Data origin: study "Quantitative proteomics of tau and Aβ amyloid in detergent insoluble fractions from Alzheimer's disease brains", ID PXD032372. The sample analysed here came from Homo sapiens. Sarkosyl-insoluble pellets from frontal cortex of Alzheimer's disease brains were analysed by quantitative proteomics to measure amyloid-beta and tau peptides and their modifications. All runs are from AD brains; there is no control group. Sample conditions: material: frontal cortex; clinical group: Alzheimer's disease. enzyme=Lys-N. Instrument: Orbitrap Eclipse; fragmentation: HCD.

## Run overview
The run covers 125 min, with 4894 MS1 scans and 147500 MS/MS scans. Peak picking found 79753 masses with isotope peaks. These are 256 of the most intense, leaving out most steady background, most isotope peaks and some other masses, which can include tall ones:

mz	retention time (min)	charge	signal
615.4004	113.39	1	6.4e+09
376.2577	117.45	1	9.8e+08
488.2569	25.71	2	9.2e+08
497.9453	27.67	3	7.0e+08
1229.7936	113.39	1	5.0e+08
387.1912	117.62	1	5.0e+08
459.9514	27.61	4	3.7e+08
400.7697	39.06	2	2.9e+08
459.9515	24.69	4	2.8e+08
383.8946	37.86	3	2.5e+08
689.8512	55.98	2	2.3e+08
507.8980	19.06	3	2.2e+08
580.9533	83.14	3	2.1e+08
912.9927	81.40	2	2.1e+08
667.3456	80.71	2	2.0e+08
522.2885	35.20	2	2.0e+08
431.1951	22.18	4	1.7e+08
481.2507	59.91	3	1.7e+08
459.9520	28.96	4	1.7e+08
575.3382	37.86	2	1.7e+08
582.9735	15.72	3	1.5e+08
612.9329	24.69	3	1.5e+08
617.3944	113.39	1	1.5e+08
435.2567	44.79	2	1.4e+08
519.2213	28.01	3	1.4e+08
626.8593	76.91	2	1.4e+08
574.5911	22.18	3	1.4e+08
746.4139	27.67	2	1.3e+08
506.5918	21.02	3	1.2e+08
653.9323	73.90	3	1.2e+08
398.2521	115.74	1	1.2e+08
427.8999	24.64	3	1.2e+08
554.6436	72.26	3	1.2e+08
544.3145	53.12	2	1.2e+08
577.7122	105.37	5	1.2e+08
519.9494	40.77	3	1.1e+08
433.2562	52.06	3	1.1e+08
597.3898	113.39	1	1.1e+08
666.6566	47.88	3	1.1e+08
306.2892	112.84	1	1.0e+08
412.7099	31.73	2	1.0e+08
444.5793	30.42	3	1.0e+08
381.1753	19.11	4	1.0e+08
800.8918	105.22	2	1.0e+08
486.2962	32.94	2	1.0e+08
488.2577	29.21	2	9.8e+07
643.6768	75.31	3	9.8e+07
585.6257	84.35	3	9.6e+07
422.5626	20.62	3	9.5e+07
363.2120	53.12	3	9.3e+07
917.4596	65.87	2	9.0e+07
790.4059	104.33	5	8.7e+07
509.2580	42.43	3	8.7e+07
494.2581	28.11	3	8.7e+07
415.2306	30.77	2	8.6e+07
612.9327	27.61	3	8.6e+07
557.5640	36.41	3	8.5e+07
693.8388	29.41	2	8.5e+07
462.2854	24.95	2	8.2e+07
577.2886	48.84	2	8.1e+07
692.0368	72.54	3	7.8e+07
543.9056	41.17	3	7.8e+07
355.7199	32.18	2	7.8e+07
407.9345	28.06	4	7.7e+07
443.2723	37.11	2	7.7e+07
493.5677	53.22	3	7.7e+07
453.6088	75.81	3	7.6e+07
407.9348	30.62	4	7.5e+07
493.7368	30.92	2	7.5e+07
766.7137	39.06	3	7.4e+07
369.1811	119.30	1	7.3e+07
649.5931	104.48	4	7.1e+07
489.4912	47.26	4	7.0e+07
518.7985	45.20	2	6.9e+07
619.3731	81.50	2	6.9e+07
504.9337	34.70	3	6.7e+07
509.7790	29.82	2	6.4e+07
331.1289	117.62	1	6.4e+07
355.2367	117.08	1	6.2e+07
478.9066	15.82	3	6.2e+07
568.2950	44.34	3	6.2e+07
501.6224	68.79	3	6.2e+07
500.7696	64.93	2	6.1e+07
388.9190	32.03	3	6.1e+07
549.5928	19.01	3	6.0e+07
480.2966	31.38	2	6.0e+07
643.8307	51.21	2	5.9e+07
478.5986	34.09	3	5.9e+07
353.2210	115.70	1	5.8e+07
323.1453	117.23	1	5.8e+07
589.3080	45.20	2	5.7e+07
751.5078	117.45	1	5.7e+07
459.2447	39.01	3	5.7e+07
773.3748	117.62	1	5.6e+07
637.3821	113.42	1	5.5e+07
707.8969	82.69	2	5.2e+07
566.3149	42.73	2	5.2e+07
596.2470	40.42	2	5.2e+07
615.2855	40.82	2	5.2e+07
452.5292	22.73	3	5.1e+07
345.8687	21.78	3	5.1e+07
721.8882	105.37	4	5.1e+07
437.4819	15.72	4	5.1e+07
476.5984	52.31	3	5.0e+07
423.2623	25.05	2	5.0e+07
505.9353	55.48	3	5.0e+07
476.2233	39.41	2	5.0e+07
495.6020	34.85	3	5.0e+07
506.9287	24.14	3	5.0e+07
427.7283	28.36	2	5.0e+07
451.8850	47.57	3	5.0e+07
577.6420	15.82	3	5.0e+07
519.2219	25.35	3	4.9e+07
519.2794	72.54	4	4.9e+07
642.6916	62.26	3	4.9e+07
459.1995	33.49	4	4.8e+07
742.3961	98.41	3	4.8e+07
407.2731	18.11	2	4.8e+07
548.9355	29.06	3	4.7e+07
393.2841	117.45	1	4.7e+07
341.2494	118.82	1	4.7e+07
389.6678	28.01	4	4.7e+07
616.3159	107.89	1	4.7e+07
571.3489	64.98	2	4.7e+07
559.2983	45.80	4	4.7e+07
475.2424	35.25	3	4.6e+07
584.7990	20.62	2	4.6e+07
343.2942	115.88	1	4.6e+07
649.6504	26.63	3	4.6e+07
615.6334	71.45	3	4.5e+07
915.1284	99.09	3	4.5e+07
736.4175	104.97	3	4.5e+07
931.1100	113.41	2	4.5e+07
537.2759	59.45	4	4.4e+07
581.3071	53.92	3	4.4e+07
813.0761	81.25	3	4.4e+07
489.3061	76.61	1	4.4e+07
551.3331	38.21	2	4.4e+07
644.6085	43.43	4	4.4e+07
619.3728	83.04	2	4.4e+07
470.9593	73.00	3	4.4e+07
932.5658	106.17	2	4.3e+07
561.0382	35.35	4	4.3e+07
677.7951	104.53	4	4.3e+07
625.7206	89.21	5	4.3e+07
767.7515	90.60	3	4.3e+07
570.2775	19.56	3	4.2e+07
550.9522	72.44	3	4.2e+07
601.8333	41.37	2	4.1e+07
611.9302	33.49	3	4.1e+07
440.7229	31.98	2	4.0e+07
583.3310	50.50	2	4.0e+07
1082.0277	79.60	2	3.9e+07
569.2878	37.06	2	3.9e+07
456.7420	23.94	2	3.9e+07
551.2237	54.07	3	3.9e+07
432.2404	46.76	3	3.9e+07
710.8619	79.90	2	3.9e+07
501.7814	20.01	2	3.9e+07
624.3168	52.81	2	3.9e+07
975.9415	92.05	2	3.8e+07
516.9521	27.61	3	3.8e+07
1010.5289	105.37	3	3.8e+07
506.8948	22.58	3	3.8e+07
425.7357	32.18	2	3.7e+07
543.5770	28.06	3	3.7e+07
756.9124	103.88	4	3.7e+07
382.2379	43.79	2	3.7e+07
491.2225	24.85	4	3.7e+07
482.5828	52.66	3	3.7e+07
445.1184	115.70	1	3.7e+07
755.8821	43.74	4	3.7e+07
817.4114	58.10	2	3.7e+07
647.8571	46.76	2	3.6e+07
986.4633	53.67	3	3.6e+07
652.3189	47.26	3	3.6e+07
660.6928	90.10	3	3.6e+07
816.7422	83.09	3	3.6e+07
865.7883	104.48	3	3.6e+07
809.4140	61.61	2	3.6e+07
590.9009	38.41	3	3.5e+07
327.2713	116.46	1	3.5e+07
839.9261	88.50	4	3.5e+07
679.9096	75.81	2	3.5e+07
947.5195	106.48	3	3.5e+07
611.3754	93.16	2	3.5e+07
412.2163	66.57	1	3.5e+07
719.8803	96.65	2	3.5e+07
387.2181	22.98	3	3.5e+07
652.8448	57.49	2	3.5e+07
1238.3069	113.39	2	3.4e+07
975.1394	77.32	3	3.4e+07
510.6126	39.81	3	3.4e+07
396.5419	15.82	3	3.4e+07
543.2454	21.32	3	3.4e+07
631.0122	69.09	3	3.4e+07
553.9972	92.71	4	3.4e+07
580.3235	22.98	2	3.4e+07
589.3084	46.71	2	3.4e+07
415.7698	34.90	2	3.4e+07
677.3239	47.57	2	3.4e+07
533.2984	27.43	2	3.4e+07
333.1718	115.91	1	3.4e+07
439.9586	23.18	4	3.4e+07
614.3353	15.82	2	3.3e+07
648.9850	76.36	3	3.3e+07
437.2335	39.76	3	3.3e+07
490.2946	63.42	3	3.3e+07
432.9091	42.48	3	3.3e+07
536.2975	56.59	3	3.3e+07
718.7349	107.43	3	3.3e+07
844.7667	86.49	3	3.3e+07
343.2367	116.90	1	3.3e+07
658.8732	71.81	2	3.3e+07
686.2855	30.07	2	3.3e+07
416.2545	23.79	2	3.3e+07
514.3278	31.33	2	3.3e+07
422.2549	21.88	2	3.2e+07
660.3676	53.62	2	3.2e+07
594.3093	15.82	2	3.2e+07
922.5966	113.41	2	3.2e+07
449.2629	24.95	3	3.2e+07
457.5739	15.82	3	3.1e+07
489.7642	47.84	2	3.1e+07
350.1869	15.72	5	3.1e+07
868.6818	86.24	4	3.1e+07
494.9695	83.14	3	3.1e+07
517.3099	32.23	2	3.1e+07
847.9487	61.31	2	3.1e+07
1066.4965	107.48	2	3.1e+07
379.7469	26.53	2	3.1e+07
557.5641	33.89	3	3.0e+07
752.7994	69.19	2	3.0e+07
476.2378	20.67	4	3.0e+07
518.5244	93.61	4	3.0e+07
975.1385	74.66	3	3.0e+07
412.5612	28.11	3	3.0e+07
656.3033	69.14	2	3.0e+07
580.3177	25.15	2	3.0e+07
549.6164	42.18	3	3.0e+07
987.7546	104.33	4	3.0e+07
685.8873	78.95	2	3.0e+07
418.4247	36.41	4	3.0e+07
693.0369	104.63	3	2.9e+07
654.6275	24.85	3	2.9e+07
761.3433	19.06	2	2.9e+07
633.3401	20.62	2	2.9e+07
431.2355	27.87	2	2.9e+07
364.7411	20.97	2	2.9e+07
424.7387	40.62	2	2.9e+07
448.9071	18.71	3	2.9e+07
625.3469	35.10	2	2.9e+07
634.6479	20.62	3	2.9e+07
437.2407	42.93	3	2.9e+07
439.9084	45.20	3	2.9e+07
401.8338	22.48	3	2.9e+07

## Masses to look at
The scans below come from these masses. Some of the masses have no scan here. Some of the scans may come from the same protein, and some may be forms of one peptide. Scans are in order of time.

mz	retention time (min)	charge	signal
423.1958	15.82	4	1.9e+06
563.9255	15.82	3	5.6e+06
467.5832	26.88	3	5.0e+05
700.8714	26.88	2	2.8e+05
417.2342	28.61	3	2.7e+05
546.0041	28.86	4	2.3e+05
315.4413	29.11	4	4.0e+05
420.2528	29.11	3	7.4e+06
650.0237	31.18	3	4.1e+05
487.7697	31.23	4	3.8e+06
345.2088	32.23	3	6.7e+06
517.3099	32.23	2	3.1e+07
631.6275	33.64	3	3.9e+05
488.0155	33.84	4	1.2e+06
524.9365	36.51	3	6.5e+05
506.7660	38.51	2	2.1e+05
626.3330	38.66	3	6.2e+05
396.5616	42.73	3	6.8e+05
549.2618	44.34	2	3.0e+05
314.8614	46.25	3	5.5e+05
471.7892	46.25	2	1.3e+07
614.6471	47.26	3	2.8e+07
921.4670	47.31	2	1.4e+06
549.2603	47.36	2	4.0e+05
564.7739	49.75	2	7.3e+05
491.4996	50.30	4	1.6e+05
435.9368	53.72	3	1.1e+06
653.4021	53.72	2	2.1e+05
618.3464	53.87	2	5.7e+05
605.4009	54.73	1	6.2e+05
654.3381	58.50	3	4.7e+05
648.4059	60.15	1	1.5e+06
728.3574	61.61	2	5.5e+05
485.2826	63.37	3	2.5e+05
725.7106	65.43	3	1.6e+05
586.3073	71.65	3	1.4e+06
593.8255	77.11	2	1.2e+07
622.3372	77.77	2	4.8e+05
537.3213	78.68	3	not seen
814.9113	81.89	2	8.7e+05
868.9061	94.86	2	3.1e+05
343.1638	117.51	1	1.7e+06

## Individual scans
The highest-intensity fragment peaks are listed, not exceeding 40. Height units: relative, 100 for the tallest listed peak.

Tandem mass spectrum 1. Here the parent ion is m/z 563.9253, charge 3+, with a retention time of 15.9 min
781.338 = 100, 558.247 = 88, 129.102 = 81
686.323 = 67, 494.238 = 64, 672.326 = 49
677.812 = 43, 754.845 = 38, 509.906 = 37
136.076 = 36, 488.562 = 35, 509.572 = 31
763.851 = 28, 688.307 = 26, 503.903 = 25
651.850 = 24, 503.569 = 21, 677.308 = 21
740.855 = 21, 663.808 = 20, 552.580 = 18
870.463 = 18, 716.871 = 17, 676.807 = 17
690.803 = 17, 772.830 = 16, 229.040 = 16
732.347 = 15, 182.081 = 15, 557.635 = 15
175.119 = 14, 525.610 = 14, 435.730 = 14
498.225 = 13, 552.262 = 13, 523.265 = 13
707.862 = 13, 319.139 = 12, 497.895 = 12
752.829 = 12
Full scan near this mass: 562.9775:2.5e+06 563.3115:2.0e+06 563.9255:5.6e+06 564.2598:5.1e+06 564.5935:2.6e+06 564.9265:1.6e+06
Proposed sequence: KGEAQRC(cam)PRC(cam)GAHY (prob. 90%)
From: Cytochrome c oxidase subunit 5B, mitochondrial (COX5B, P10606)
Marked peaks:
mz,ion
182.08,y1
319.14,y2
688.31,y11 2+
752.83,y12 2+
781.34,y13 2+
686.32,b12 2+
754.85,b13 2+
772.83,y13-NH3 2+
677.31,b12-H2O 2+
677.81,b12-NH3 2+
558.25,precursor-NH3 3+
136.08,imm(Y)

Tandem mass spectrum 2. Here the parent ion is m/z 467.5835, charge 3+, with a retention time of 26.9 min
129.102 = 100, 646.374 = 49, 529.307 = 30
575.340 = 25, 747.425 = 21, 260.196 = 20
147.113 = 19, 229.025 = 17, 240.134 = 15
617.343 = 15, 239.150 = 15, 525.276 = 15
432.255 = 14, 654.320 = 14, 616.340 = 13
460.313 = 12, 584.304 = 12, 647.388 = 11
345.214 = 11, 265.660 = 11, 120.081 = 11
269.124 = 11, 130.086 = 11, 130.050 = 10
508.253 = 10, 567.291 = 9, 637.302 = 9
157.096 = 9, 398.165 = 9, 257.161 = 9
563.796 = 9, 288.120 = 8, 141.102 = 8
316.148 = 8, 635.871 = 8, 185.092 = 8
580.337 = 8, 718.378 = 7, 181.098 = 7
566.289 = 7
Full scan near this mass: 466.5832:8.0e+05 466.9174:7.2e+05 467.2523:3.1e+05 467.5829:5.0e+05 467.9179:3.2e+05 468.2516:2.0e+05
Proposed sequence: KQPGNETADTVLK (prob. 99%)
From: Prefoldin subunit 3 (VBP1, P61758)
Marked peaks:
mz,ion
147.11,y1
260.20,y2
460.31,y4
575.34,y5
646.37,y6
747.43,y7
257.16,b2
525.28,b5
654.32,b6
129.10,y1-H2O
130.09,y1-NH3
563.80,y11-H2O 2+
239.15,b2-H2O
240.13,b2-NH3
120.08,b2-H2O 2+
508.25,b5-NH3
637.30,b6-NH3
269.12,int PGN
288.12,int TAD
316.15,int DTV
398.17,int PGNE

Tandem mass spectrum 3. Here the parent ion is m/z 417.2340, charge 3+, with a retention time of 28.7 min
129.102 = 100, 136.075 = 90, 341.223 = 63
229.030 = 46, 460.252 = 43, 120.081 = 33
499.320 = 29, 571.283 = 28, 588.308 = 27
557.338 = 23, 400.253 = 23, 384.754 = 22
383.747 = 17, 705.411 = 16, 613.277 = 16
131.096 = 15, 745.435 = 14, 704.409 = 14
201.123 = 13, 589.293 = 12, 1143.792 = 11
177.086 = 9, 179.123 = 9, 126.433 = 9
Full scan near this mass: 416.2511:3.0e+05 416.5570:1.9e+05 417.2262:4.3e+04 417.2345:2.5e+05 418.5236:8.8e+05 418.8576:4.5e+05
Proposed sequence: KATVVYQGERV (prob. 90%)
From: Beta-2-glycoprotein 1 (APOH, P02749)
Marked peaks:
mz,ion
460.25,y4
588.31,y5
400.25,b4
499.32,b5
571.28,y5-NH3
136.08,imm(Y)

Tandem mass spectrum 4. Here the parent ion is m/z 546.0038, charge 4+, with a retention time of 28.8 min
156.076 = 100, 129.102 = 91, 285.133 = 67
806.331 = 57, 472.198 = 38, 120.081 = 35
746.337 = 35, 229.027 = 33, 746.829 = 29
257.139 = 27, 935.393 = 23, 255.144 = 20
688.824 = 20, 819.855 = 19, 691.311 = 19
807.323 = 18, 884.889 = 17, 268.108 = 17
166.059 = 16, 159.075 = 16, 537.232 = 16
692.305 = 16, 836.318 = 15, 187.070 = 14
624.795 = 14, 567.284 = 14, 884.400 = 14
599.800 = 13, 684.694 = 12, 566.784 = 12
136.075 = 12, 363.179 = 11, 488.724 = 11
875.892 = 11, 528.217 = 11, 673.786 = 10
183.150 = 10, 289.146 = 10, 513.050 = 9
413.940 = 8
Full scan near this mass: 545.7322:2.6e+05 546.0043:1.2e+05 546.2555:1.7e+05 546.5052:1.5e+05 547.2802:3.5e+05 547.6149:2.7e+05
Proposed sequence: KVGEEFDEDNRGLDNRKC(cam) (prob. 90%)
From: Retinoid-binding protein 7 (RBP7, Q96R05)
Marked peaks:
mz,ion
289.15,y4 2+
692.31,y5
566.78,y9 2+
688.82,y11 2+
746.34,y12 2+
819.86,y13 2+
884.40,y14 2+
875.89,y14-NH3 2+
120.08,imm(F)
567.28,y9 2+ iso1

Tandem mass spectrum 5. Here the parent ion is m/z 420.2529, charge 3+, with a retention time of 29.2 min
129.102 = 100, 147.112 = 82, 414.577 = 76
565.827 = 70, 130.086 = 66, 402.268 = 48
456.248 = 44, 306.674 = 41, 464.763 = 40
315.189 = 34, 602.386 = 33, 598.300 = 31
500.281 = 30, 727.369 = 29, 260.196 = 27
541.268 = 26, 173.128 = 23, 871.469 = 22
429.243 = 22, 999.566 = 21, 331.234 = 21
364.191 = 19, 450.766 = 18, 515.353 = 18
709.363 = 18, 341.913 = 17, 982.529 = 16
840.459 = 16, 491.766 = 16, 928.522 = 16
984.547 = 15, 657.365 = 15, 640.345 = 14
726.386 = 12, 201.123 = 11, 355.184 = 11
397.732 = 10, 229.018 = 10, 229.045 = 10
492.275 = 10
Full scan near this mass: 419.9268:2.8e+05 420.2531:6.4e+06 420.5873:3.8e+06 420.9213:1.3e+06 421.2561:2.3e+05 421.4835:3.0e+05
Proposed sequence: KERSGVSLAALK (prob. 99%)
From: Histone H1.2 (H1-2, P16403) (or a close relative)
Marked peaks:
mz,ion
147.11,y1
260.20,y2
331.23,y3
402.27,y4
515.35,y5
602.39,y6
565.83,y11 2+
657.37,b6
429.24,b8 2+
928.52,b9
464.76,b9 2+
999.57,b10
500.28,b10 2+
129.10,y1-H2O
130.09,y1-NH3
541.27,b5-NH3
640.35,b6-NH3
726.39,b7-H2O
727.37,b7-NH3
364.19,b7-NH3 2+
840.46,b8-NH3
456.25,b9-NH3 2+
982.53,b10-NH3
491.77,b10-NH3 2+
414.58,precursor-NH3 3+
173.13,int SL-CO
201.12,int SL

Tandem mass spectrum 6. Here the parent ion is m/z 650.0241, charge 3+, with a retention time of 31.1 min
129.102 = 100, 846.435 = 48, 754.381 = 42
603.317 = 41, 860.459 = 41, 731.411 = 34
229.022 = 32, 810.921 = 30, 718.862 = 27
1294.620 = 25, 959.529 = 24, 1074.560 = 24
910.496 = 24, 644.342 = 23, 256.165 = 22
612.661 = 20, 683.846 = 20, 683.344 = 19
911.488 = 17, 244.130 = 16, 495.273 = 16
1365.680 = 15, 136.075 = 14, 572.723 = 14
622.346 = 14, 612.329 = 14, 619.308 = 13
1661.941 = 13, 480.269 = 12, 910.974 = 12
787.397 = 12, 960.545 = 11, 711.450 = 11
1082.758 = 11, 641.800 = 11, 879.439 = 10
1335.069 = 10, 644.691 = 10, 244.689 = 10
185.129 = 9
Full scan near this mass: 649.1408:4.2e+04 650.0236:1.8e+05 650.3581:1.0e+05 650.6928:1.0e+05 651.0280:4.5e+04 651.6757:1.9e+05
Proposed sequence: KKALAAAGYDVEKNNSRI (prob. 99%)
From: Histone H1.2 (H1-2, P16403) (or a close relative)
Marked peaks:
mz,ion
603.32,y5
731.41,y6
860.46,y7
959.53,y8
480.27,y8 2+
1074.56,y9
619.31,y10 2+
1294.62,y11
1365.68,y12
683.34,y12 2+
718.86,y13 2+
754.38,y14 2+
810.92,y15 2+
846.44,y16 2+
910.50,y17 2+
129.10,b2 2+
711.45,b8
495.27,b10 2+
644.34,precursor-NH3 3+
185.13,int AL
256.17,int ALA
136.08,imm(Y)
683.85,y12 2+ iso1

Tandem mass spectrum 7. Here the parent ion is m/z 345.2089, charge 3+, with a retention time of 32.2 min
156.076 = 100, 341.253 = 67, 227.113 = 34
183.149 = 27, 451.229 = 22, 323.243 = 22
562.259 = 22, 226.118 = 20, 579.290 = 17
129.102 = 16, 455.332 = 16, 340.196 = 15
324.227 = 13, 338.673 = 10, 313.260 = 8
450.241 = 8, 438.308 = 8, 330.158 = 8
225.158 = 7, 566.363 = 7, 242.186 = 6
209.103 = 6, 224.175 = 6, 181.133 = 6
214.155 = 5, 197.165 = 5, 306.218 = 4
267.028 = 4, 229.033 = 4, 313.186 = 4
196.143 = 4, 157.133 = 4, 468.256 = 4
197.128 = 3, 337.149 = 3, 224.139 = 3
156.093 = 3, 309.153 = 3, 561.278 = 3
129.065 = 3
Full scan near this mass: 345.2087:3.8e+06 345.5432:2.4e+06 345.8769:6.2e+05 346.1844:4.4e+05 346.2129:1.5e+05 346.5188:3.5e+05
Proposed sequence: KLVPQQLAH (prob. 99%)
From: Cytochrome c oxidase subunit 5B, mitochondrial (COX5B, P10606)
Marked peaks:
mz,ion
156.08,y1
227.11,y2
340.20,y3
468.26,y4
242.19,b2
341.25,b3
438.31,b4
566.36,b5
209.10,y2-H2O
451.23,y4-NH3
226.12,y4-NH3 2+
579.29,y5-NH3
338.67,y6-NH3 2+
224.18,b2-H2O
225.16,b2-NH3
323.24,b3-H2O
324.23,b3-NH3
313.26,a3
197.13,int VP
313.19,int QLA

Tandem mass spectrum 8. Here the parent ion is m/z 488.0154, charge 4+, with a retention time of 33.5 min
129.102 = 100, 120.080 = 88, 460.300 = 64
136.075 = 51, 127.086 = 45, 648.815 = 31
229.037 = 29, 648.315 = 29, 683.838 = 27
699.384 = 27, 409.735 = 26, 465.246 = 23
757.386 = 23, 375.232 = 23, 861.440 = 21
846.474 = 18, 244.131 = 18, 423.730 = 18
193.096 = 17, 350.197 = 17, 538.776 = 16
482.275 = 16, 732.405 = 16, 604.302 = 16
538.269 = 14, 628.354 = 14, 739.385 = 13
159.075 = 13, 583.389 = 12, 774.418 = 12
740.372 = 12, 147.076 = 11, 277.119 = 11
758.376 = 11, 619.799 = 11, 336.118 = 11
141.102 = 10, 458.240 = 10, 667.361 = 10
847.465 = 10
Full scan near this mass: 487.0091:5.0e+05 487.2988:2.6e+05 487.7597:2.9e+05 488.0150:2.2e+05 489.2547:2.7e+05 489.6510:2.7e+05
Compared with scan 6, this peptide measures about 0.98 Da heavier. Recurring here: that scan's b2 2+. Shifted by that mass, divided by the ion's charge: that scan's y5 to 604.30, y6 to 732.41, y7 to 861.44, y10 2+ to 619.80, y12 2+ to 683.84.
Proposed sequence: KKALAAAGYDVEKNN(deam)SRI (prob. 70%); KKALAAAGYDVEKN(deam)NSRI (prob. 25%)
Same sequence; the site is what is uncertain.
From: Histone H1.2 (H1-2, P16403) (or a close relative)
Marked peaks for the first candidate:
mz,ion
375.23,y3
604.30,y5
732.41,y6
861.44,y7
538.27,y9 2+
619.80,y10 2+
648.32,y11 2+
683.84,y12 2+
129.10,b2 2+
583.39,b6
336.12,int GYD
136.08,imm(Y)
538.78,y9 2+ iso1
648.82,y11 2+ iso1

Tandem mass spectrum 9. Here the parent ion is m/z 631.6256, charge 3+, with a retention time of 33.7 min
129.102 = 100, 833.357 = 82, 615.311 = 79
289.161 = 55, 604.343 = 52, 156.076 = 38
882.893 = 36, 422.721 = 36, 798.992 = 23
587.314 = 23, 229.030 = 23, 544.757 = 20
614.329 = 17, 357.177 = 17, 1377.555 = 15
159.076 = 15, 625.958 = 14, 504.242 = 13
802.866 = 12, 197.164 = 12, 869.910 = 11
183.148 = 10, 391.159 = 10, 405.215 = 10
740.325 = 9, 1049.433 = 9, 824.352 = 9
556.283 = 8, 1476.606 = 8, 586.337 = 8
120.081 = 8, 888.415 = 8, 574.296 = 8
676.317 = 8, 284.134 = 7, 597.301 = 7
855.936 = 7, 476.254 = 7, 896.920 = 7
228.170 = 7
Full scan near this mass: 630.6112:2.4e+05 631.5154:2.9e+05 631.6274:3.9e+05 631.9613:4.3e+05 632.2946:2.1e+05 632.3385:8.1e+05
Compared with scan 4, the neutral mass is about 288.13 Da lighter. Shifted by that mass, divided by the ion's charge: that scan's y9 2+ to 422.72 (y7 2+ here), y11 2+ to 544.76 (y9 2+ here), y14 2+ to 740.33 (y12 2+ here).
Proposed sequence: KVGEEFDEDNRGLDNR (prob. 90%)
From: Retinoid-binding protein 7 (RBP7, Q96R05)
Marked peaks:
mz,ion
289.16,y2
574.30,y5
422.72,y7 2+
544.76,y9 2+
740.33,y12 2+
833.36,y14 2+
882.89,y15 2+
228.17,b2
1049.43,b9
802.87,b14 2+
556.28,y5-H2O
824.35,y14-H2O 2+
625.96,precursor-NH3 3+
120.08,imm(F)

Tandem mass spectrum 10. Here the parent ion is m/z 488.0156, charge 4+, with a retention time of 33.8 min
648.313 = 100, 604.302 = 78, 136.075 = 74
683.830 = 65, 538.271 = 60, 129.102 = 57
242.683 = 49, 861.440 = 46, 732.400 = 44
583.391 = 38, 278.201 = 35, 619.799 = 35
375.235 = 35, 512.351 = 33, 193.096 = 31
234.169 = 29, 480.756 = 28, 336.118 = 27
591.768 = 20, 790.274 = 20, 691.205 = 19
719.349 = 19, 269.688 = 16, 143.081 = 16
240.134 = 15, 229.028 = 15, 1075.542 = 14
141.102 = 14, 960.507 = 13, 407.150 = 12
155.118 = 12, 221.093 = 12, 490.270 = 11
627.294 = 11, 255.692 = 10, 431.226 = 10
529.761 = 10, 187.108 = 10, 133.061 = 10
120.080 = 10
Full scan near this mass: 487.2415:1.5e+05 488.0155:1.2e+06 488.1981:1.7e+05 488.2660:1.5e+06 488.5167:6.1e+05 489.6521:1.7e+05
Against scan 6, this peptide measures about 0.98 Da heavier. Shared peaks include that scan's b2 2+. Moved by the same mass, divided by the ion's charge: scan 6's y5 to 604.30, y6 to 732.40, y7 to 861.44, y8 to 960.51, y8 2+ to 480.76.
Proposed sequence: KKALAAAGYDVEKNN(deam)SRI (prob. 75%); KKALAAAGYDVEKN(deam)NSRI (prob. 20%)
Same sequence; the site is what is uncertain.
From: Histone H1.2 (H1-2, P16403) (or a close relative)
Marked peaks for the first candidate:
mz,ion
375.24,y3
604.30,y5
732.40,y6
861.44,y7
431.23,y7 2+
960.51,y8
480.76,y8 2+
1075.54,y9
538.27,y9 2+
619.80,y10 2+
648.31,y11 2+
683.83,y12 2+
719.35,y13 2+
129.10,b2 2+
512.35,b5
583.39,b6
529.76,y9-NH3 2+
143.08,int AA
193.10,int GY-CO
221.09,int GY
336.12,int GYD
136.08,imm(Y)

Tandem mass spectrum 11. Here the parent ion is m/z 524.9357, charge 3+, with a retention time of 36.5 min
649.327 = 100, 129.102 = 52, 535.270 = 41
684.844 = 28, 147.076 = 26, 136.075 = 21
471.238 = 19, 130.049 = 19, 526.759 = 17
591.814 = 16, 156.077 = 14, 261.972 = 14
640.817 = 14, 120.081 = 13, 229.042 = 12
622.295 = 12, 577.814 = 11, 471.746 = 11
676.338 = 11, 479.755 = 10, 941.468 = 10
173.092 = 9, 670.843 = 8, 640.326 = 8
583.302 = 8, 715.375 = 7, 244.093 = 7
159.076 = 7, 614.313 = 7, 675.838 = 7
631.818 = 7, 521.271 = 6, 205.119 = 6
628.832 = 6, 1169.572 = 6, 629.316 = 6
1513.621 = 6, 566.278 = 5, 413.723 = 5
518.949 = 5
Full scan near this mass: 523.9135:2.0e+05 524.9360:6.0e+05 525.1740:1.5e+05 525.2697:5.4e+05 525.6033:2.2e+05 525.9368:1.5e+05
Proposed sequence: KGERLNQDQLDAVS (prob. 90%)
From: Caprin-1 (CAPRIN1, Q14444)
Marked peaks:
mz,ion
205.12,y2
413.72,b7 2+
941.47,b8
471.24,b8 2+
535.27,b9 2+
591.81,b10 2+
649.33,b11 2+
684.84,b12 2+
614.31,y6-H2O
526.76,b9-NH3 2+
583.30,b10-NH3 2+
640.33,b11-H2O 2+
640.82,b11-NH3 2+
675.84,b12-H2O 2+
676.34,b12-NH3 2+
244.09,int QD

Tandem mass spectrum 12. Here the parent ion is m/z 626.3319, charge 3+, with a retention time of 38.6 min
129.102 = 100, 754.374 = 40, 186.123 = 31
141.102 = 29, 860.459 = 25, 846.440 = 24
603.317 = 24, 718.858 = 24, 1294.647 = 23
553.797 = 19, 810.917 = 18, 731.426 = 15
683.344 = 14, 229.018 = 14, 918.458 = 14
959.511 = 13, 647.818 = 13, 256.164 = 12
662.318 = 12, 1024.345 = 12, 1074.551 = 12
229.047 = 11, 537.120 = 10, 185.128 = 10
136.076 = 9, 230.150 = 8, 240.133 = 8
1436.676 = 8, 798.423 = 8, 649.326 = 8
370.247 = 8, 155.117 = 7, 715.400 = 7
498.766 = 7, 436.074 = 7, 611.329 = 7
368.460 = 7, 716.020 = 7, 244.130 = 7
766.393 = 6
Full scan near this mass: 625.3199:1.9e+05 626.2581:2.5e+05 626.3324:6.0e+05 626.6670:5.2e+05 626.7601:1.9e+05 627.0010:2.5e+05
Compared with scan 6, the neutral mass is about 71.08 Da lighter. The peaks in common include scan 6's y8, y9, y11, y12 2+, y13 2+, y14 2+, y15 2+ and y16 2+.
Proposed sequence: (cam)-KALAAAGYDVEKNNSRI (prob. 65%); K(cam)ALAAAGYDVEKNNSRI (prob. 25%)
Same sequence; the site is what is uncertain.
From: Histone H1.2 (H1-2, P16403) (or a close relative)
Marked peaks for the first candidate:
mz,ion
603.32,y5
731.43,y6
860.46,y7
959.51,y8
1074.55,y9
1294.65,y11
647.82,y11 2+
683.34,y12 2+
718.86,y13 2+
754.37,y14 2+
810.92,y15 2+
846.44,y16 2+
186.12,b1
370.25,b3
918.46,b9
240.13,b2-NH3
185.13,int AL
256.16,int ALA
136.08,imm(Y)

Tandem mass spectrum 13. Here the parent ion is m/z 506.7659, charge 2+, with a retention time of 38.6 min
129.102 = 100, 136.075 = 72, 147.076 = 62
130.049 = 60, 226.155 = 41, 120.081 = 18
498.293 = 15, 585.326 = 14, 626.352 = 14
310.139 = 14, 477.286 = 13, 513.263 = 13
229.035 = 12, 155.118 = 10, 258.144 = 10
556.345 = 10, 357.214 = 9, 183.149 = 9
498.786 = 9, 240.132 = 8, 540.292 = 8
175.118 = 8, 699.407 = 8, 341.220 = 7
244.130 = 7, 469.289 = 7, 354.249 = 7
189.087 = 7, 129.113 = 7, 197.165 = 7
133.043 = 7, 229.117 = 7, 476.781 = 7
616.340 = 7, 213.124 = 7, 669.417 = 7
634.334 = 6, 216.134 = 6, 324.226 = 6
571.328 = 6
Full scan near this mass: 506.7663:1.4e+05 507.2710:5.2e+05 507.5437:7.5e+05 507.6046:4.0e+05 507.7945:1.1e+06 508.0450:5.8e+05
Proposed sequence: unassigned

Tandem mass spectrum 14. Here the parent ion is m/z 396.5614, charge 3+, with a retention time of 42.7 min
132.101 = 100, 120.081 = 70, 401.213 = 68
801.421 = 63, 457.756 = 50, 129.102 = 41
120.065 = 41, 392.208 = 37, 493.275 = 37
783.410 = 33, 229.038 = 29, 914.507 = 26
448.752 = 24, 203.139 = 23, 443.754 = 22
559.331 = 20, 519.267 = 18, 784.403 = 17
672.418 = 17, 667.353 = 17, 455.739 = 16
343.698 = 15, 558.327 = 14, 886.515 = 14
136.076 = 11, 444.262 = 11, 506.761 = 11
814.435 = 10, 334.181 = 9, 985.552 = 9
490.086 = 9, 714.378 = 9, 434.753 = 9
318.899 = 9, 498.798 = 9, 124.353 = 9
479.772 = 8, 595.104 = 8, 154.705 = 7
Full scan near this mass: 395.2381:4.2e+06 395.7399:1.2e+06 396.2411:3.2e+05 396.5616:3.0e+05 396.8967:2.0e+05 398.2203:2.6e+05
Proposed sequence: KE(cam)RSGVSLAAL (prob. 55%); (cam)-KERSGVSLAAL (prob. 10%); something else (prob. 35%)
Same sequence; the site is what is uncertain.
From: Histone H1.2 (H1-2, P16403) (or a close relative), if the peptide is right
Marked peaks for the first candidate:
mz,ion
132.10,y1
203.14,y2
714.38,b6
801.42,b7
401.21,b7 2+
914.51,b8
457.76,b8 2+
985.55,b9
493.28,b9 2+
783.41,b7-H2O
784.40,b7-NH3
392.21,b7-H2O 2+
448.75,b8-H2O 2+
886.52,a8

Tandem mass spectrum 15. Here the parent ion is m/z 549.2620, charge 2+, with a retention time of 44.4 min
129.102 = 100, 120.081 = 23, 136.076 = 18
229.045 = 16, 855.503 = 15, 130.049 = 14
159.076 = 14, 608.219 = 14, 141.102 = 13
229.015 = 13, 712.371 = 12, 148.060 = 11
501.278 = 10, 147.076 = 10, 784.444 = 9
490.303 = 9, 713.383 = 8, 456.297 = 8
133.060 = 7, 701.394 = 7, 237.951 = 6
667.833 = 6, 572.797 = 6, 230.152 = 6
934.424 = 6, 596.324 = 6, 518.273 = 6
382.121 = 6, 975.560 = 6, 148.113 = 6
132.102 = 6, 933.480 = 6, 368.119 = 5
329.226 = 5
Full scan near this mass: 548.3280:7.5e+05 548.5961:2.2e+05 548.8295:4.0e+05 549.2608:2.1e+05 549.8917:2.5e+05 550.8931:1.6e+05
Proposed sequence: KTFLPEM(ox)SE (prob. 99%)
From: NADH dehydrogenase [ubiquinone] 1 alpha subcomplex subunit 10, mitochondrial (NDUFA10, O95299)
Marked peaks:
mz,ion
148.06,y1
382.12,y3
608.22,y5
230.15,b2
490.30,b4
130.05,y1-H2O
120.08,imm(F)

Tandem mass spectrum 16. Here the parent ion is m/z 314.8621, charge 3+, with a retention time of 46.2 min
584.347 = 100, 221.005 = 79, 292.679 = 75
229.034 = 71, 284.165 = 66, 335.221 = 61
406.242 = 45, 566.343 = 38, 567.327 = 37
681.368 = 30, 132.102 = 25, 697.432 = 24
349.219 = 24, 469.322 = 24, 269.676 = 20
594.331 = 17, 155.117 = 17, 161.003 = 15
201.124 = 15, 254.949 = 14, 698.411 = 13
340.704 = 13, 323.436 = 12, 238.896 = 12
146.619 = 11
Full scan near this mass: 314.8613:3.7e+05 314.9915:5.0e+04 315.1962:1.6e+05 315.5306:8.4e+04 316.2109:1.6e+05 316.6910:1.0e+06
Proposed sequence: KRALDLNL (prob. 98%)
From: Cytochrome b-c1 complex subunit 7 (UQCRB, P14927)
Marked peaks:
mz,ion
132.10,y1
469.32,b4
584.35,b5
292.68,b5 2+
697.43,b6
349.22,b6 2+
406.24,b7 2+
566.34,b5-H2O
567.33,b5-NH3
284.17,b5-NH3 2+
340.70,b6-NH3 2+

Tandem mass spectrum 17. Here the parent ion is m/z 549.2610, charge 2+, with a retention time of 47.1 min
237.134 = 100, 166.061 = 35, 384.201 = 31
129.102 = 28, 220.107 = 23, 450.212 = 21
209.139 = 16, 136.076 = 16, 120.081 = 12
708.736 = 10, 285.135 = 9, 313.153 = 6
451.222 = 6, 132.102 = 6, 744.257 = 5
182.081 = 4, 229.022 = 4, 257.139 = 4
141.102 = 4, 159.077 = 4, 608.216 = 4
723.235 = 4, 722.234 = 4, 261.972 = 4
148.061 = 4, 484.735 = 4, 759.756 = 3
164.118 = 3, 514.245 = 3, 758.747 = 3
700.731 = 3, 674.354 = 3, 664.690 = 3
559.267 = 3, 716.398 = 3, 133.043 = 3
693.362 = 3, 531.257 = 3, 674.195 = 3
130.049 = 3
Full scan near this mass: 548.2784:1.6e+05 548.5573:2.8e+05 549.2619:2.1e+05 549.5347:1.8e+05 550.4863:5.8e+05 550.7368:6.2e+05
Proposed sequence: KTFLPEM(ox)SE (prob. 90%)
From: NADH dehydrogenase [ubiquinone] 1 alpha subcomplex subunit 10, mitochondrial (NDUFA10, O95299)
Marked peaks:
mz,ion
148.06,y1
608.22,y5
716.40,b6
130.05,y1-H2O
120.08,imm(F)

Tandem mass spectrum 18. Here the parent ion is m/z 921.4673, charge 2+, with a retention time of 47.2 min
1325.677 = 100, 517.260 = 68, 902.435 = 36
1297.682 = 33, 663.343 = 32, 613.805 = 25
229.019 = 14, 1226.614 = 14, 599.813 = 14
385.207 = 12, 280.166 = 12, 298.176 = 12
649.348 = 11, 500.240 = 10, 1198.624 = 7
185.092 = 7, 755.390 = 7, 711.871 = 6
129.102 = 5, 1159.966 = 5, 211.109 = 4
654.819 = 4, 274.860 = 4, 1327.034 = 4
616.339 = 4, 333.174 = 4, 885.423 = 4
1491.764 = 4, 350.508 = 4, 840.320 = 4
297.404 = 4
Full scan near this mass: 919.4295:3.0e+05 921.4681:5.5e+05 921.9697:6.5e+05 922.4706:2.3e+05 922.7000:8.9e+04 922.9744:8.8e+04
Proposed sequence: KGASGTREDPNLVPSISN (prob. 90%)
From: Cytochrome c oxidase subunit 5B, mitochondrial (COX5B, P10606)
Marked peaks:
mz,ion
333.17,y3
517.26,y5
616.34,y6
902.44,b9
500.24,b10 2+
1226.61,b12
613.81,b12 2+
1325.68,b13
663.34,b13 2+
711.87,b14 2+
755.39,b15 2+
885.42,b9-NH3
654.82,b13-NH3 2+
1491.76,b15-H2O
1297.68,a13
185.09,int PS
280.17,int PSI-H2O
298.18,int PSI
385.21,int PSIS

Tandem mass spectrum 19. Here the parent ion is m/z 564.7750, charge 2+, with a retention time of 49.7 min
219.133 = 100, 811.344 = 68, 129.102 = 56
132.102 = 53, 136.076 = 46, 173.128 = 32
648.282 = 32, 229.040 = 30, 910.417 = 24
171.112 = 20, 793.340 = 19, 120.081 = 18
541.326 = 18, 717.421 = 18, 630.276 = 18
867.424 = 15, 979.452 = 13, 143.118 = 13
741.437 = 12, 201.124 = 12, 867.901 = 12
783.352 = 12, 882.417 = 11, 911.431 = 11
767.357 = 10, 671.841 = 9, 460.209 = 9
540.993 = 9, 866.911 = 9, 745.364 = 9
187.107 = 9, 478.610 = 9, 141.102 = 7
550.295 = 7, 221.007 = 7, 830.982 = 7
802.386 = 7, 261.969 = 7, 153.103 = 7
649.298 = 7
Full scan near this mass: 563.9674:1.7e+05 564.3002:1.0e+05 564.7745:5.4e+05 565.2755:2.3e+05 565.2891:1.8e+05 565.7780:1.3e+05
Proposed sequence: KESDTSYVSL (prob. 99%)
From: C-reactive protein (CRP, P02741)
Marked peaks:
mz,ion
132.10,y1
219.13,y2
648.28,b6
811.34,b7
910.42,b8
201.12,y2-H2O
630.28,b6-H2O
793.34,b7-H2O
783.35,a7
882.42,a8
187.11,int VS
136.08,imm(Y)

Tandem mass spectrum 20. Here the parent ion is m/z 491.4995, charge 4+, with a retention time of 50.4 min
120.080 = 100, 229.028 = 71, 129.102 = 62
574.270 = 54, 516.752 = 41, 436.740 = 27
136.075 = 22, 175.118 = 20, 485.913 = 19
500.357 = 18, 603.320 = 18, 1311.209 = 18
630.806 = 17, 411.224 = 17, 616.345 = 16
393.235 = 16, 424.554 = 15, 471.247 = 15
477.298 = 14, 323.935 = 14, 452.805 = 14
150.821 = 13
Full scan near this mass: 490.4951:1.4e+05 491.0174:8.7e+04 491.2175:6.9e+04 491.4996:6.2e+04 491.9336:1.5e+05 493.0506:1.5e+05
Proposed sequence: KEIQGFLDC(cam)AARAQEAR (prob. 90%)
From: Small ribosomal subunit protein mS37 (CHCHD1, Q96BP2)
Marked peaks:
mz,ion
175.12,y1
436.74,y8 2+
516.75,y9 2+
574.27,y10 2+
630.81,y11 2+
120.08,imm(F)

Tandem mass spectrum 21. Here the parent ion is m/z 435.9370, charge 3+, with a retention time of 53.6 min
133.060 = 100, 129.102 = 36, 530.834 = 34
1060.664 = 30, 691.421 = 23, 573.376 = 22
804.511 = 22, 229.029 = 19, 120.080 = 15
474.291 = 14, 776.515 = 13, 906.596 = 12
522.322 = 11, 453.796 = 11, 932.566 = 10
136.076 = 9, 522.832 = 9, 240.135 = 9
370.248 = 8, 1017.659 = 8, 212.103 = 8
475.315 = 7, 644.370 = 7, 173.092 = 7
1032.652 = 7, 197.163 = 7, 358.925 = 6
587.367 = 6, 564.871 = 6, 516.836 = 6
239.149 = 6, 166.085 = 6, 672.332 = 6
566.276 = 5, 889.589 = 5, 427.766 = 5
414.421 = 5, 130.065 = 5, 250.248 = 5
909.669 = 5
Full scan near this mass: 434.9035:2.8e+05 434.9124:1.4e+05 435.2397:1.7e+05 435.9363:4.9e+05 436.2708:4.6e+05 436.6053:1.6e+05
Proposed sequence: KQIPRILGPGLN (prob. 90%)
From: Large ribosomal subunit protein uL1 (RPL10A, P62906)
Marked peaks:
mz,ion
133.06,y1
370.25,b3
906.60,b8
453.80,b8 2+
1060.66,b10
530.83,b10 2+
587.37,b11 2+
239.15,b2-H2O
240.14,b2-NH3
120.08,b2-H2O 2+
522.32,b10-NH3 2+
212.10,int GPG

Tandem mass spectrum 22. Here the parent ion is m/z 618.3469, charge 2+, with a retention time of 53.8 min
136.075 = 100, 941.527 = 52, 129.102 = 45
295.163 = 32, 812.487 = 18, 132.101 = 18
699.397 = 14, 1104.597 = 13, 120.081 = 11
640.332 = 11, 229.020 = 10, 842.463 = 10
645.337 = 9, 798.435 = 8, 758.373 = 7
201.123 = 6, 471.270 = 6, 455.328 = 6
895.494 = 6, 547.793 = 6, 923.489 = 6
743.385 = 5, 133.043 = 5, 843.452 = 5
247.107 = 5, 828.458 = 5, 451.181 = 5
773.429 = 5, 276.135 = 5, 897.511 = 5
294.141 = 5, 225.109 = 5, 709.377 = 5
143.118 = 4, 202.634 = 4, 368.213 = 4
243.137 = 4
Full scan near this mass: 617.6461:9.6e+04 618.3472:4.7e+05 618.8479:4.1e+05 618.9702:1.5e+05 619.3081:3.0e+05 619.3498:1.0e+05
Proposed sequence: KKVVEDIEYL (prob. 99%)
From: NADH dehydrogenase [ubiquinone] 1 alpha subcomplex subunit 10, mitochondrial (NDUFA10, O95299)
Marked peaks:
mz,ion
132.10,y1
295.16,y2
455.33,b4
699.40,b6
812.49,b7
941.53,b8
471.27,b8 2+
1104.60,b9
136.08,imm(Y)

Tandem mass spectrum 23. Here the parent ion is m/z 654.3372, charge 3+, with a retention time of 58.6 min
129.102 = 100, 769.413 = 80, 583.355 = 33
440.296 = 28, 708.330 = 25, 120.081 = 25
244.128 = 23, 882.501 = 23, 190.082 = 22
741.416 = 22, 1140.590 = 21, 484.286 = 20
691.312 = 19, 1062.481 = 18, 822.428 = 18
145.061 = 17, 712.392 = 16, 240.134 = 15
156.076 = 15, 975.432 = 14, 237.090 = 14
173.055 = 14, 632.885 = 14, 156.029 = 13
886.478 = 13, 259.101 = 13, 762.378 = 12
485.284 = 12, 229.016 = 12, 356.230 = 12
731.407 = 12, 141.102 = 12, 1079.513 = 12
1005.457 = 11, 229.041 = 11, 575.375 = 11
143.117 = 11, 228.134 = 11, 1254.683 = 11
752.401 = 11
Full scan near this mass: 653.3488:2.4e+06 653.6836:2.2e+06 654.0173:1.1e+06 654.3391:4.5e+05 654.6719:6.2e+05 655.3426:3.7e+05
Proposed sequence: KQVQVEGLSGNIKFDQNG (prob. 99%)
From: Glutamate receptor 2 (GRIA2, P42262)
Marked peaks:
mz,ion
190.08,y2
708.33,y6
1079.51,y10
356.23,b3
484.29,b4
583.36,b5
712.39,b6
769.41,b7
882.50,b8
1140.59,b11
822.43,b15 2+
886.48,b16 2+
173.06,y2-NH3
691.31,y6-NH3
1062.48,y10-NH3
240.13,b2-NH3
120.08,b2-H2O 2+
752.40,b7-NH3
145.06,int SG
228.13,int QV
259.10,int SGN

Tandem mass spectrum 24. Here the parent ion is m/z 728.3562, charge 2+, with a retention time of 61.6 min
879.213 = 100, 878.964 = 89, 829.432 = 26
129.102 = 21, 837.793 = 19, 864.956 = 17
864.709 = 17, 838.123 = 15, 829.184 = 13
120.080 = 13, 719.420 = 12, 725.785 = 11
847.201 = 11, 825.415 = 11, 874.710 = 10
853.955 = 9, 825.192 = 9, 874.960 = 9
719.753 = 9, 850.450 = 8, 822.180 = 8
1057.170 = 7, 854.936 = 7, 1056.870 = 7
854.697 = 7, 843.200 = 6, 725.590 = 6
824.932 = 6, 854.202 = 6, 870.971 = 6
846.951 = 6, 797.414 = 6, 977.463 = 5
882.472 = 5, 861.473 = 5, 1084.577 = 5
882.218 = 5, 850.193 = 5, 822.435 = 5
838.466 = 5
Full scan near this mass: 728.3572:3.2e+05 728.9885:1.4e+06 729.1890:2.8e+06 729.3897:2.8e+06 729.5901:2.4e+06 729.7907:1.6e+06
Proposed sequence: KYQEVTNNLEFA (prob. 60%); something else (prob. 40%)
From: Caprin-1 (CAPRIN1, Q14444), if the peptide is right
Marked peaks:
mz,ion
977.46,b8
120.08,imm(F)

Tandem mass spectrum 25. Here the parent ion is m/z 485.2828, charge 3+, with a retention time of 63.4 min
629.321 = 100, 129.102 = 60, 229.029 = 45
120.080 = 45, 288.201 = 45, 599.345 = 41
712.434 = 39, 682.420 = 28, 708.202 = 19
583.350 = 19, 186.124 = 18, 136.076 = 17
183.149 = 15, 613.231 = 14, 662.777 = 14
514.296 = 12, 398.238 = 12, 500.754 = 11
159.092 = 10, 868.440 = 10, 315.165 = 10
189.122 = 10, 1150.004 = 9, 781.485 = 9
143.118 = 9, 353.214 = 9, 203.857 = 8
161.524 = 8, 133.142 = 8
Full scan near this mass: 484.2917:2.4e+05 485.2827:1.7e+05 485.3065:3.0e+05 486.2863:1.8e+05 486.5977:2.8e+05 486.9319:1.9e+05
Proposed sequence: KQITQLLPEDLR (prob. 90%)
From: 5'-deoxynucleotidase HDDC2 (HDDC2, Q7Z4H3)
Marked peaks:
mz,ion
288.20,y2
629.32,y5
315.17,y5 2+
599.35,b5
712.43,b6
120.08,b2-H2O 2+
353.21,b3-NH3

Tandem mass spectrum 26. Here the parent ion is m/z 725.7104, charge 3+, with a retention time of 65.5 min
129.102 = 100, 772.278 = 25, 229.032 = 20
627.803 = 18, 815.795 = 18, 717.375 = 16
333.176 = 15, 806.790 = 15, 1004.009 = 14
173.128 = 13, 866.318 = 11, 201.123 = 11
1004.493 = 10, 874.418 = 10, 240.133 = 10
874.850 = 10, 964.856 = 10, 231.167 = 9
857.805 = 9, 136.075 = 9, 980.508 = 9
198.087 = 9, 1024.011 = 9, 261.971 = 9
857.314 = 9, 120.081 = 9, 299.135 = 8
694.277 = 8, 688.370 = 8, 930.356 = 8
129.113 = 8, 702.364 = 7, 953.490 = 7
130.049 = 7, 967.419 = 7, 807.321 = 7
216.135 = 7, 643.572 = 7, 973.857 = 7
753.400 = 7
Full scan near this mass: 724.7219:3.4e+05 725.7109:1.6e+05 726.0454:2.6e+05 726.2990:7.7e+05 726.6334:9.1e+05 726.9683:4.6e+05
Proposed sequence: KSLVIWDNDRLTC(cam)IQKGE (prob. 60%); something else (prob. 40%)
From: Retinoid-binding protein 7 (RBP7, Q96R05), if the peptide is right
Marked peaks:
mz,ion
333.18,y3
874.42,y14 2+
980.51,y16 2+
1024.01,y17 2+
216.14,b2
130.05,y1-H2O
129.11,imm(R)

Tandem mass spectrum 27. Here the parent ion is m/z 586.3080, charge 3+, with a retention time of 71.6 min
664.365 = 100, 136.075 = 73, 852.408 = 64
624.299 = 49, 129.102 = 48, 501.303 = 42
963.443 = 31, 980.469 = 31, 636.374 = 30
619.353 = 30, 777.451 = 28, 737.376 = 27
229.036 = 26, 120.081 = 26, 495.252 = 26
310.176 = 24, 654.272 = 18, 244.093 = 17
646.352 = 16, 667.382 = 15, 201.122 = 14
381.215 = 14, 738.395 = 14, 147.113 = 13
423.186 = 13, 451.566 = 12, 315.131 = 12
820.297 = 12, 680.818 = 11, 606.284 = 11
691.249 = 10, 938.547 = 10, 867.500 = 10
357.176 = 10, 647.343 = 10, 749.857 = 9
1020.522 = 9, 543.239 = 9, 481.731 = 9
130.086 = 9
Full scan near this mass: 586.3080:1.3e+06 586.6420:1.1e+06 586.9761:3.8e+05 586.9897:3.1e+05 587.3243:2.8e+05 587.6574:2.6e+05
Proposed sequence: KITSAYLQDIENAYK (prob. 99%)
From: NADH dehydrogenase [ubiquinone] 1 alpha subcomplex subunit 10, mitochondrial (NDUFA10, O95299)
Marked peaks:
mz,ion
147.11,y1
310.18,y2
381.22,y3
495.25,y4
624.30,y5
737.38,y6
852.41,y7
980.47,y8
501.30,b5
664.37,b6
777.45,b7
129.10,y1-H2O
130.09,y1-NH3
606.28,y5-H2O
963.44,y8-NH3
481.73,y8-H2O 2+
749.86,y13-NH3 2+
646.35,b6-H2O
647.34,b6-NH3
636.37,a6
244.09,int QD
315.13,int ENA
357.18,int LQD
423.19,int TSAY
136.08,imm(Y)

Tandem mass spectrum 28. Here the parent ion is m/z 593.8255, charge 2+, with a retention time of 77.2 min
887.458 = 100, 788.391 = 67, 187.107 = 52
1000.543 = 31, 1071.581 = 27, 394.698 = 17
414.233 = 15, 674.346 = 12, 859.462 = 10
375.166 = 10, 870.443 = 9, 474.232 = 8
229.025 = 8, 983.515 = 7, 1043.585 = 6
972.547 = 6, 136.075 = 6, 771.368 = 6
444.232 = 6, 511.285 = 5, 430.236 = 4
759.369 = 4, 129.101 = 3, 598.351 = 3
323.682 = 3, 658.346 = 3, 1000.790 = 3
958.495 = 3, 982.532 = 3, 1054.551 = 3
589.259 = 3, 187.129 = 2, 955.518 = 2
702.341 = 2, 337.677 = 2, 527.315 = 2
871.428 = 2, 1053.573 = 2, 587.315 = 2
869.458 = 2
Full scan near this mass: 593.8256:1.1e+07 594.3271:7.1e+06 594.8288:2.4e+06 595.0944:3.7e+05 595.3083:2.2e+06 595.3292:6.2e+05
Proposed sequence: KGLDPYNVLAP (prob. 99%)
From: Cytochrome c oxidase subunit 5B, mitochondrial (COX5B, P10606)
Marked peaks:
mz,ion
187.11,y2
414.23,b4
511.29,b5
674.35,b6
337.68,b6 2+
788.39,b7
394.70,b7 2+
887.46,b8
444.23,b8 2+
1000.54,b9
1071.58,b10
771.37,b7-NH3
982.53,b9-H2O
983.52,b9-NH3
1053.57,b10-H2O
1054.55,b10-NH3
859.46,a8
972.55,a9
1043.59,a10
375.17,int PYN
474.23,int PYNV
587.32,int PYNVL
136.08,imm(Y)

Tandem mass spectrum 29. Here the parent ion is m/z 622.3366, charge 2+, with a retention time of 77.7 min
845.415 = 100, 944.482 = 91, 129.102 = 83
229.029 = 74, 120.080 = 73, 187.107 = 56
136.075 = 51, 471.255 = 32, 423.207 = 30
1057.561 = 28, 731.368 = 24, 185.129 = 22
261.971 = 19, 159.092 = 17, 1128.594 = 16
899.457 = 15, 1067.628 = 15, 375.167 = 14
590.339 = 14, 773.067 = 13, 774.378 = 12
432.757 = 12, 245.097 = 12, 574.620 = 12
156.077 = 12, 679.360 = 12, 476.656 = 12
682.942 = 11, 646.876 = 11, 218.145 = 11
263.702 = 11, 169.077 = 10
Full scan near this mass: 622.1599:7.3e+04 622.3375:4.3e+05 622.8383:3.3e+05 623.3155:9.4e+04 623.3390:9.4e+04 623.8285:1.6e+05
Relative to scan 28, the neutral mass is about 57.02 Da heavier. The peaks in common include that scan's y2. Shifted by that mass, divided by the ion's charge: scan 28's b4 to 471.26, b6 to 731.37, b7 to 845.42, b7 2+ to 423.21, b8 to 944.48.
Proposed sequence: KGLD(cam)PYNVLAP (prob. 65%); something else (prob. 35%)
From: Cytochrome c oxidase subunit 5B, mitochondrial (COX5B, P10606), if the peptide is right
Marked peaks:
mz,ion
187.11,y2
471.26,b4
731.37,b6
845.42,b7
423.21,b7 2+
944.48,b8
1057.56,b9
1128.59,b10
185.13,int LA
375.17,int PYN
136.08,imm(Y)

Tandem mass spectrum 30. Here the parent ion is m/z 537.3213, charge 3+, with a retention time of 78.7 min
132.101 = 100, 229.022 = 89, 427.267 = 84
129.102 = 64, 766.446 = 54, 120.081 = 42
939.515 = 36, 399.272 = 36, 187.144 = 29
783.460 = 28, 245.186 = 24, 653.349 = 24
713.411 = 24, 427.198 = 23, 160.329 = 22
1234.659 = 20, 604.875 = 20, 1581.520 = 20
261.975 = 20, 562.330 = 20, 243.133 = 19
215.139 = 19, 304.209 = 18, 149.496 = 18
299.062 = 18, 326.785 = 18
Proposed sequence: KGQIPEIKQTLEIL (prob. 90%)
From: Prefoldin subunit 3 (VBP1, P61758)
Marked peaks:
mz,ion
132.10,y1
245.19,y2
427.27,b4
653.35,b6
766.45,b7
562.33,b10 2+
399.27,a4

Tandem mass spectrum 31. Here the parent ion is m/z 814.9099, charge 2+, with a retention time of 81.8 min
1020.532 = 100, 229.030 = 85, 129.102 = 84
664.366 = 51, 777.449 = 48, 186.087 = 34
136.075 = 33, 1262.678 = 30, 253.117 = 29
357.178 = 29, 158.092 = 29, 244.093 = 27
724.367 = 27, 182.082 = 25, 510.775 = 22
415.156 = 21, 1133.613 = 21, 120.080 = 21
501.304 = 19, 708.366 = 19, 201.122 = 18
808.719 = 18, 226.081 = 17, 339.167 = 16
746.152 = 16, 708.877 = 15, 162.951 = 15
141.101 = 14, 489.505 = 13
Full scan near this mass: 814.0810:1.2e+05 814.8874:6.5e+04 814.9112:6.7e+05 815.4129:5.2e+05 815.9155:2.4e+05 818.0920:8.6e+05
Against scan 27, this peptide measures about 128.10 Da lighter. Shared peaks include that scan's b5, b6 and b7. Moved by the same mass: that scan's y2 to 182.08 (y1 here), y3 to 253.12 (y2 here).
Proposed sequence: KITSAYLQDIENAY (prob. 99%)
From: NADH dehydrogenase [ubiquinone] 1 alpha subcomplex subunit 10, mitochondrial (NDUFA10, O95299)
Marked peaks:
mz,ion
182.08,y1
253.12,y2
501.30,b5
664.37,b6
777.45,b7
1020.53,b9
510.78,b9 2+
1133.61,b10
1262.68,b11
724.37,b13 2+
158.09,int NA-CO
186.09,int NA
244.09,int QD
357.18,int LQD
136.08,imm(Y)

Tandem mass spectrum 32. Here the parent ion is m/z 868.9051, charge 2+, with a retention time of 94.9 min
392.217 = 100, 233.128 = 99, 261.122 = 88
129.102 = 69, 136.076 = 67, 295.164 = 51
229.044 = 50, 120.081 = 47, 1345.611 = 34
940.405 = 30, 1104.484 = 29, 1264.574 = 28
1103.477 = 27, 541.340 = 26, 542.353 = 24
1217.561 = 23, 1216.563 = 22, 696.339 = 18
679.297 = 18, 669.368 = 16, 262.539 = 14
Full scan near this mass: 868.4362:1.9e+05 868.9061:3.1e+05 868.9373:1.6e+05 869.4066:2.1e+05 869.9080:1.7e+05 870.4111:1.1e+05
Proposed sequence: KYEEENFYLEPYL (prob. 99%)
From: Cytochrome b-c1 complex subunit 7 (UQCRB, P14927)
Marked peaks:
mz,ion
295.16,y2
392.22,y3
679.30,b5
940.41,b7
1103.48,b8
1216.56,b9
1345.61,b10
233.13,int PY-CO
261.12,int PY
120.08,imm(F)
136.08,imm(Y)
1104.48,b8 iso1
1217.56,b9 iso1

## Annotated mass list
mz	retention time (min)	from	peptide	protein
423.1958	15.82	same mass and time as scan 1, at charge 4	KGEAQRC(cam)PRC(cam)GAHY	COX5B
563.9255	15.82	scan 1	KGEAQRC(cam)PRC(cam)GAHY	COX5B
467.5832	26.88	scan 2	KQPGNETADTVLK	VBP1
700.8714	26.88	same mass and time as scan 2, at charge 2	KQPGNETADTVLK	VBP1
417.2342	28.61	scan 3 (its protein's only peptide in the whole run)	KATVVYQGERV	APOH (rests on one peptide)
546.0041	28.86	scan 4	KVGEEFDEDNRGLDNRKC(cam)	RBP7
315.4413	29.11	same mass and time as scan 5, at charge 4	KERSGVSLAALK	H1-2 (or a close relative)
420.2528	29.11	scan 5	KERSGVSLAALK	H1-2 (or a close relative)
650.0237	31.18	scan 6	KKALAAAGYDVEKNNSRI	H1-2 (or a close relative)
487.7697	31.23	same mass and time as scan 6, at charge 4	KKALAAAGYDVEKNNSRI	H1-2 (or a close relative)
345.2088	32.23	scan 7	KLVPQQLAH	COX5B
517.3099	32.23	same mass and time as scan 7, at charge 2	KLVPQQLAH	COX5B
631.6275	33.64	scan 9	KVGEEFDEDNRGLDNR	RBP7
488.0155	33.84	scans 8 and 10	KKALAAAGYDVEKNN(deam)SRI (site uncertain)	H1-2 (or a close relative)
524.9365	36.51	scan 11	KGERLNQDQLDAVS	CAPRIN1
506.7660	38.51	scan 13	not assigned	-
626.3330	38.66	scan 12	(cam)-KALAAAGYDVEKNNSRI (site uncertain)	H1-2 (or a close relative)
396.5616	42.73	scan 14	KE(cam)RSGVSLAAL (uncertain)	H1-2 (or a close relative), if the peptide is right
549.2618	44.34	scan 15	KTFLPEM(ox)SE	NDUFA10
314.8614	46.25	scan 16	KRALDLNL	UQCRB
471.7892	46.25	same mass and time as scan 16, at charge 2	KRALDLNL	UQCRB
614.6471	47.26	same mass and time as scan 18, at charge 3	KGASGTREDPNLVPSISN	COX5B
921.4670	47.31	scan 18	KGASGTREDPNLVPSISN	COX5B
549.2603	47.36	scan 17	KTFLPEM(ox)SE	NDUFA10
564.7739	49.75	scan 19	KESDTSYVSL	CRP
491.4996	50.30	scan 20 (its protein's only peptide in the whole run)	KEIQGFLDC(cam)AARAQEAR	CHCHD1 (rests on one peptide)
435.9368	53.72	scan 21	KQIPRILGPGLN	RPL10A
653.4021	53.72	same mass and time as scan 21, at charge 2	KQIPRILGPGLN	RPL10A
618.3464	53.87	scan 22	KKVVEDIEYL	NDUFA10
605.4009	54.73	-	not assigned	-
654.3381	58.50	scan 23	KQVQVEGLSGNIKFDQNG	GRIA2
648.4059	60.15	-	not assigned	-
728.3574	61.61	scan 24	KYQEVTNNLEFA (uncertain)	CAPRIN1, if the peptide is right
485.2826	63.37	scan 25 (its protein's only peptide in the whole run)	KQITQLLPEDLR	HDDC2 (rests on one peptide)
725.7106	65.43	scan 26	KSLVIWDNDRLTC(cam)IQKGE (uncertain)	RBP7, if the peptide is right
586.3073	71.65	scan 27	KITSAYLQDIENAYK	NDUFA10
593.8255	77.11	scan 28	KGLDPYNVLAP	COX5B
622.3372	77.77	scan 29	KGLD(cam)PYNVLAP (uncertain)	COX5B, if the peptide is right
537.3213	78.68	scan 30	KGQIPEIKQTLEIL	VBP1
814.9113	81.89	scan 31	KITSAYLQDIENAY	NDUFA10
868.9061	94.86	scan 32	KYEEENFYLEPYL	UQCRB
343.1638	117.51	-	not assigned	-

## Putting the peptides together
- Scans 1, 7, 18 and 28: 4 peptides of Cytochrome c oxidase subunit 5B, mitochondrial (COX5B, P10606). These scans cover residues 57-85 and 107-129 of its 129 residues. Scan 29 may belong here too.
- Scans 2 and 30: 2 peptides of Prefoldin subunit 3 (VBP1, P61758). These scans cover residues 39-51 and 75-88 of its 197 residues.
- Scans 4 and 9: 2 peptides of Retinoid-binding protein 7 (RBP7, Q96R05). These scans cover residues 66-83 of its 134 residues. Scan 26 may belong here too.
- Scans 5, 6, 8, 10 and 12: 3 peptides of Histone H1.2 (H1-2, P16403). These scans cover residues 52-80 of its 213 residues. Each could also come from a close relative. Scan 14 may belong here too.
- Scans 15, 17, 22, 27 and 31: 4 peptides of NADH dehydrogenase [ubiquinone] 1 alpha subcomplex subunit 10, mitochondrial (NDUFA10, O95299). These scans cover residues 228-251 and 267-276 of its 355 residues.
- Scans 16 and 32: 2 peptides of Cytochrome b-c1 complex subunit 7 (UQCRB, P14927). These scans cover residues 64-71 and 83-95 of its 111 residues.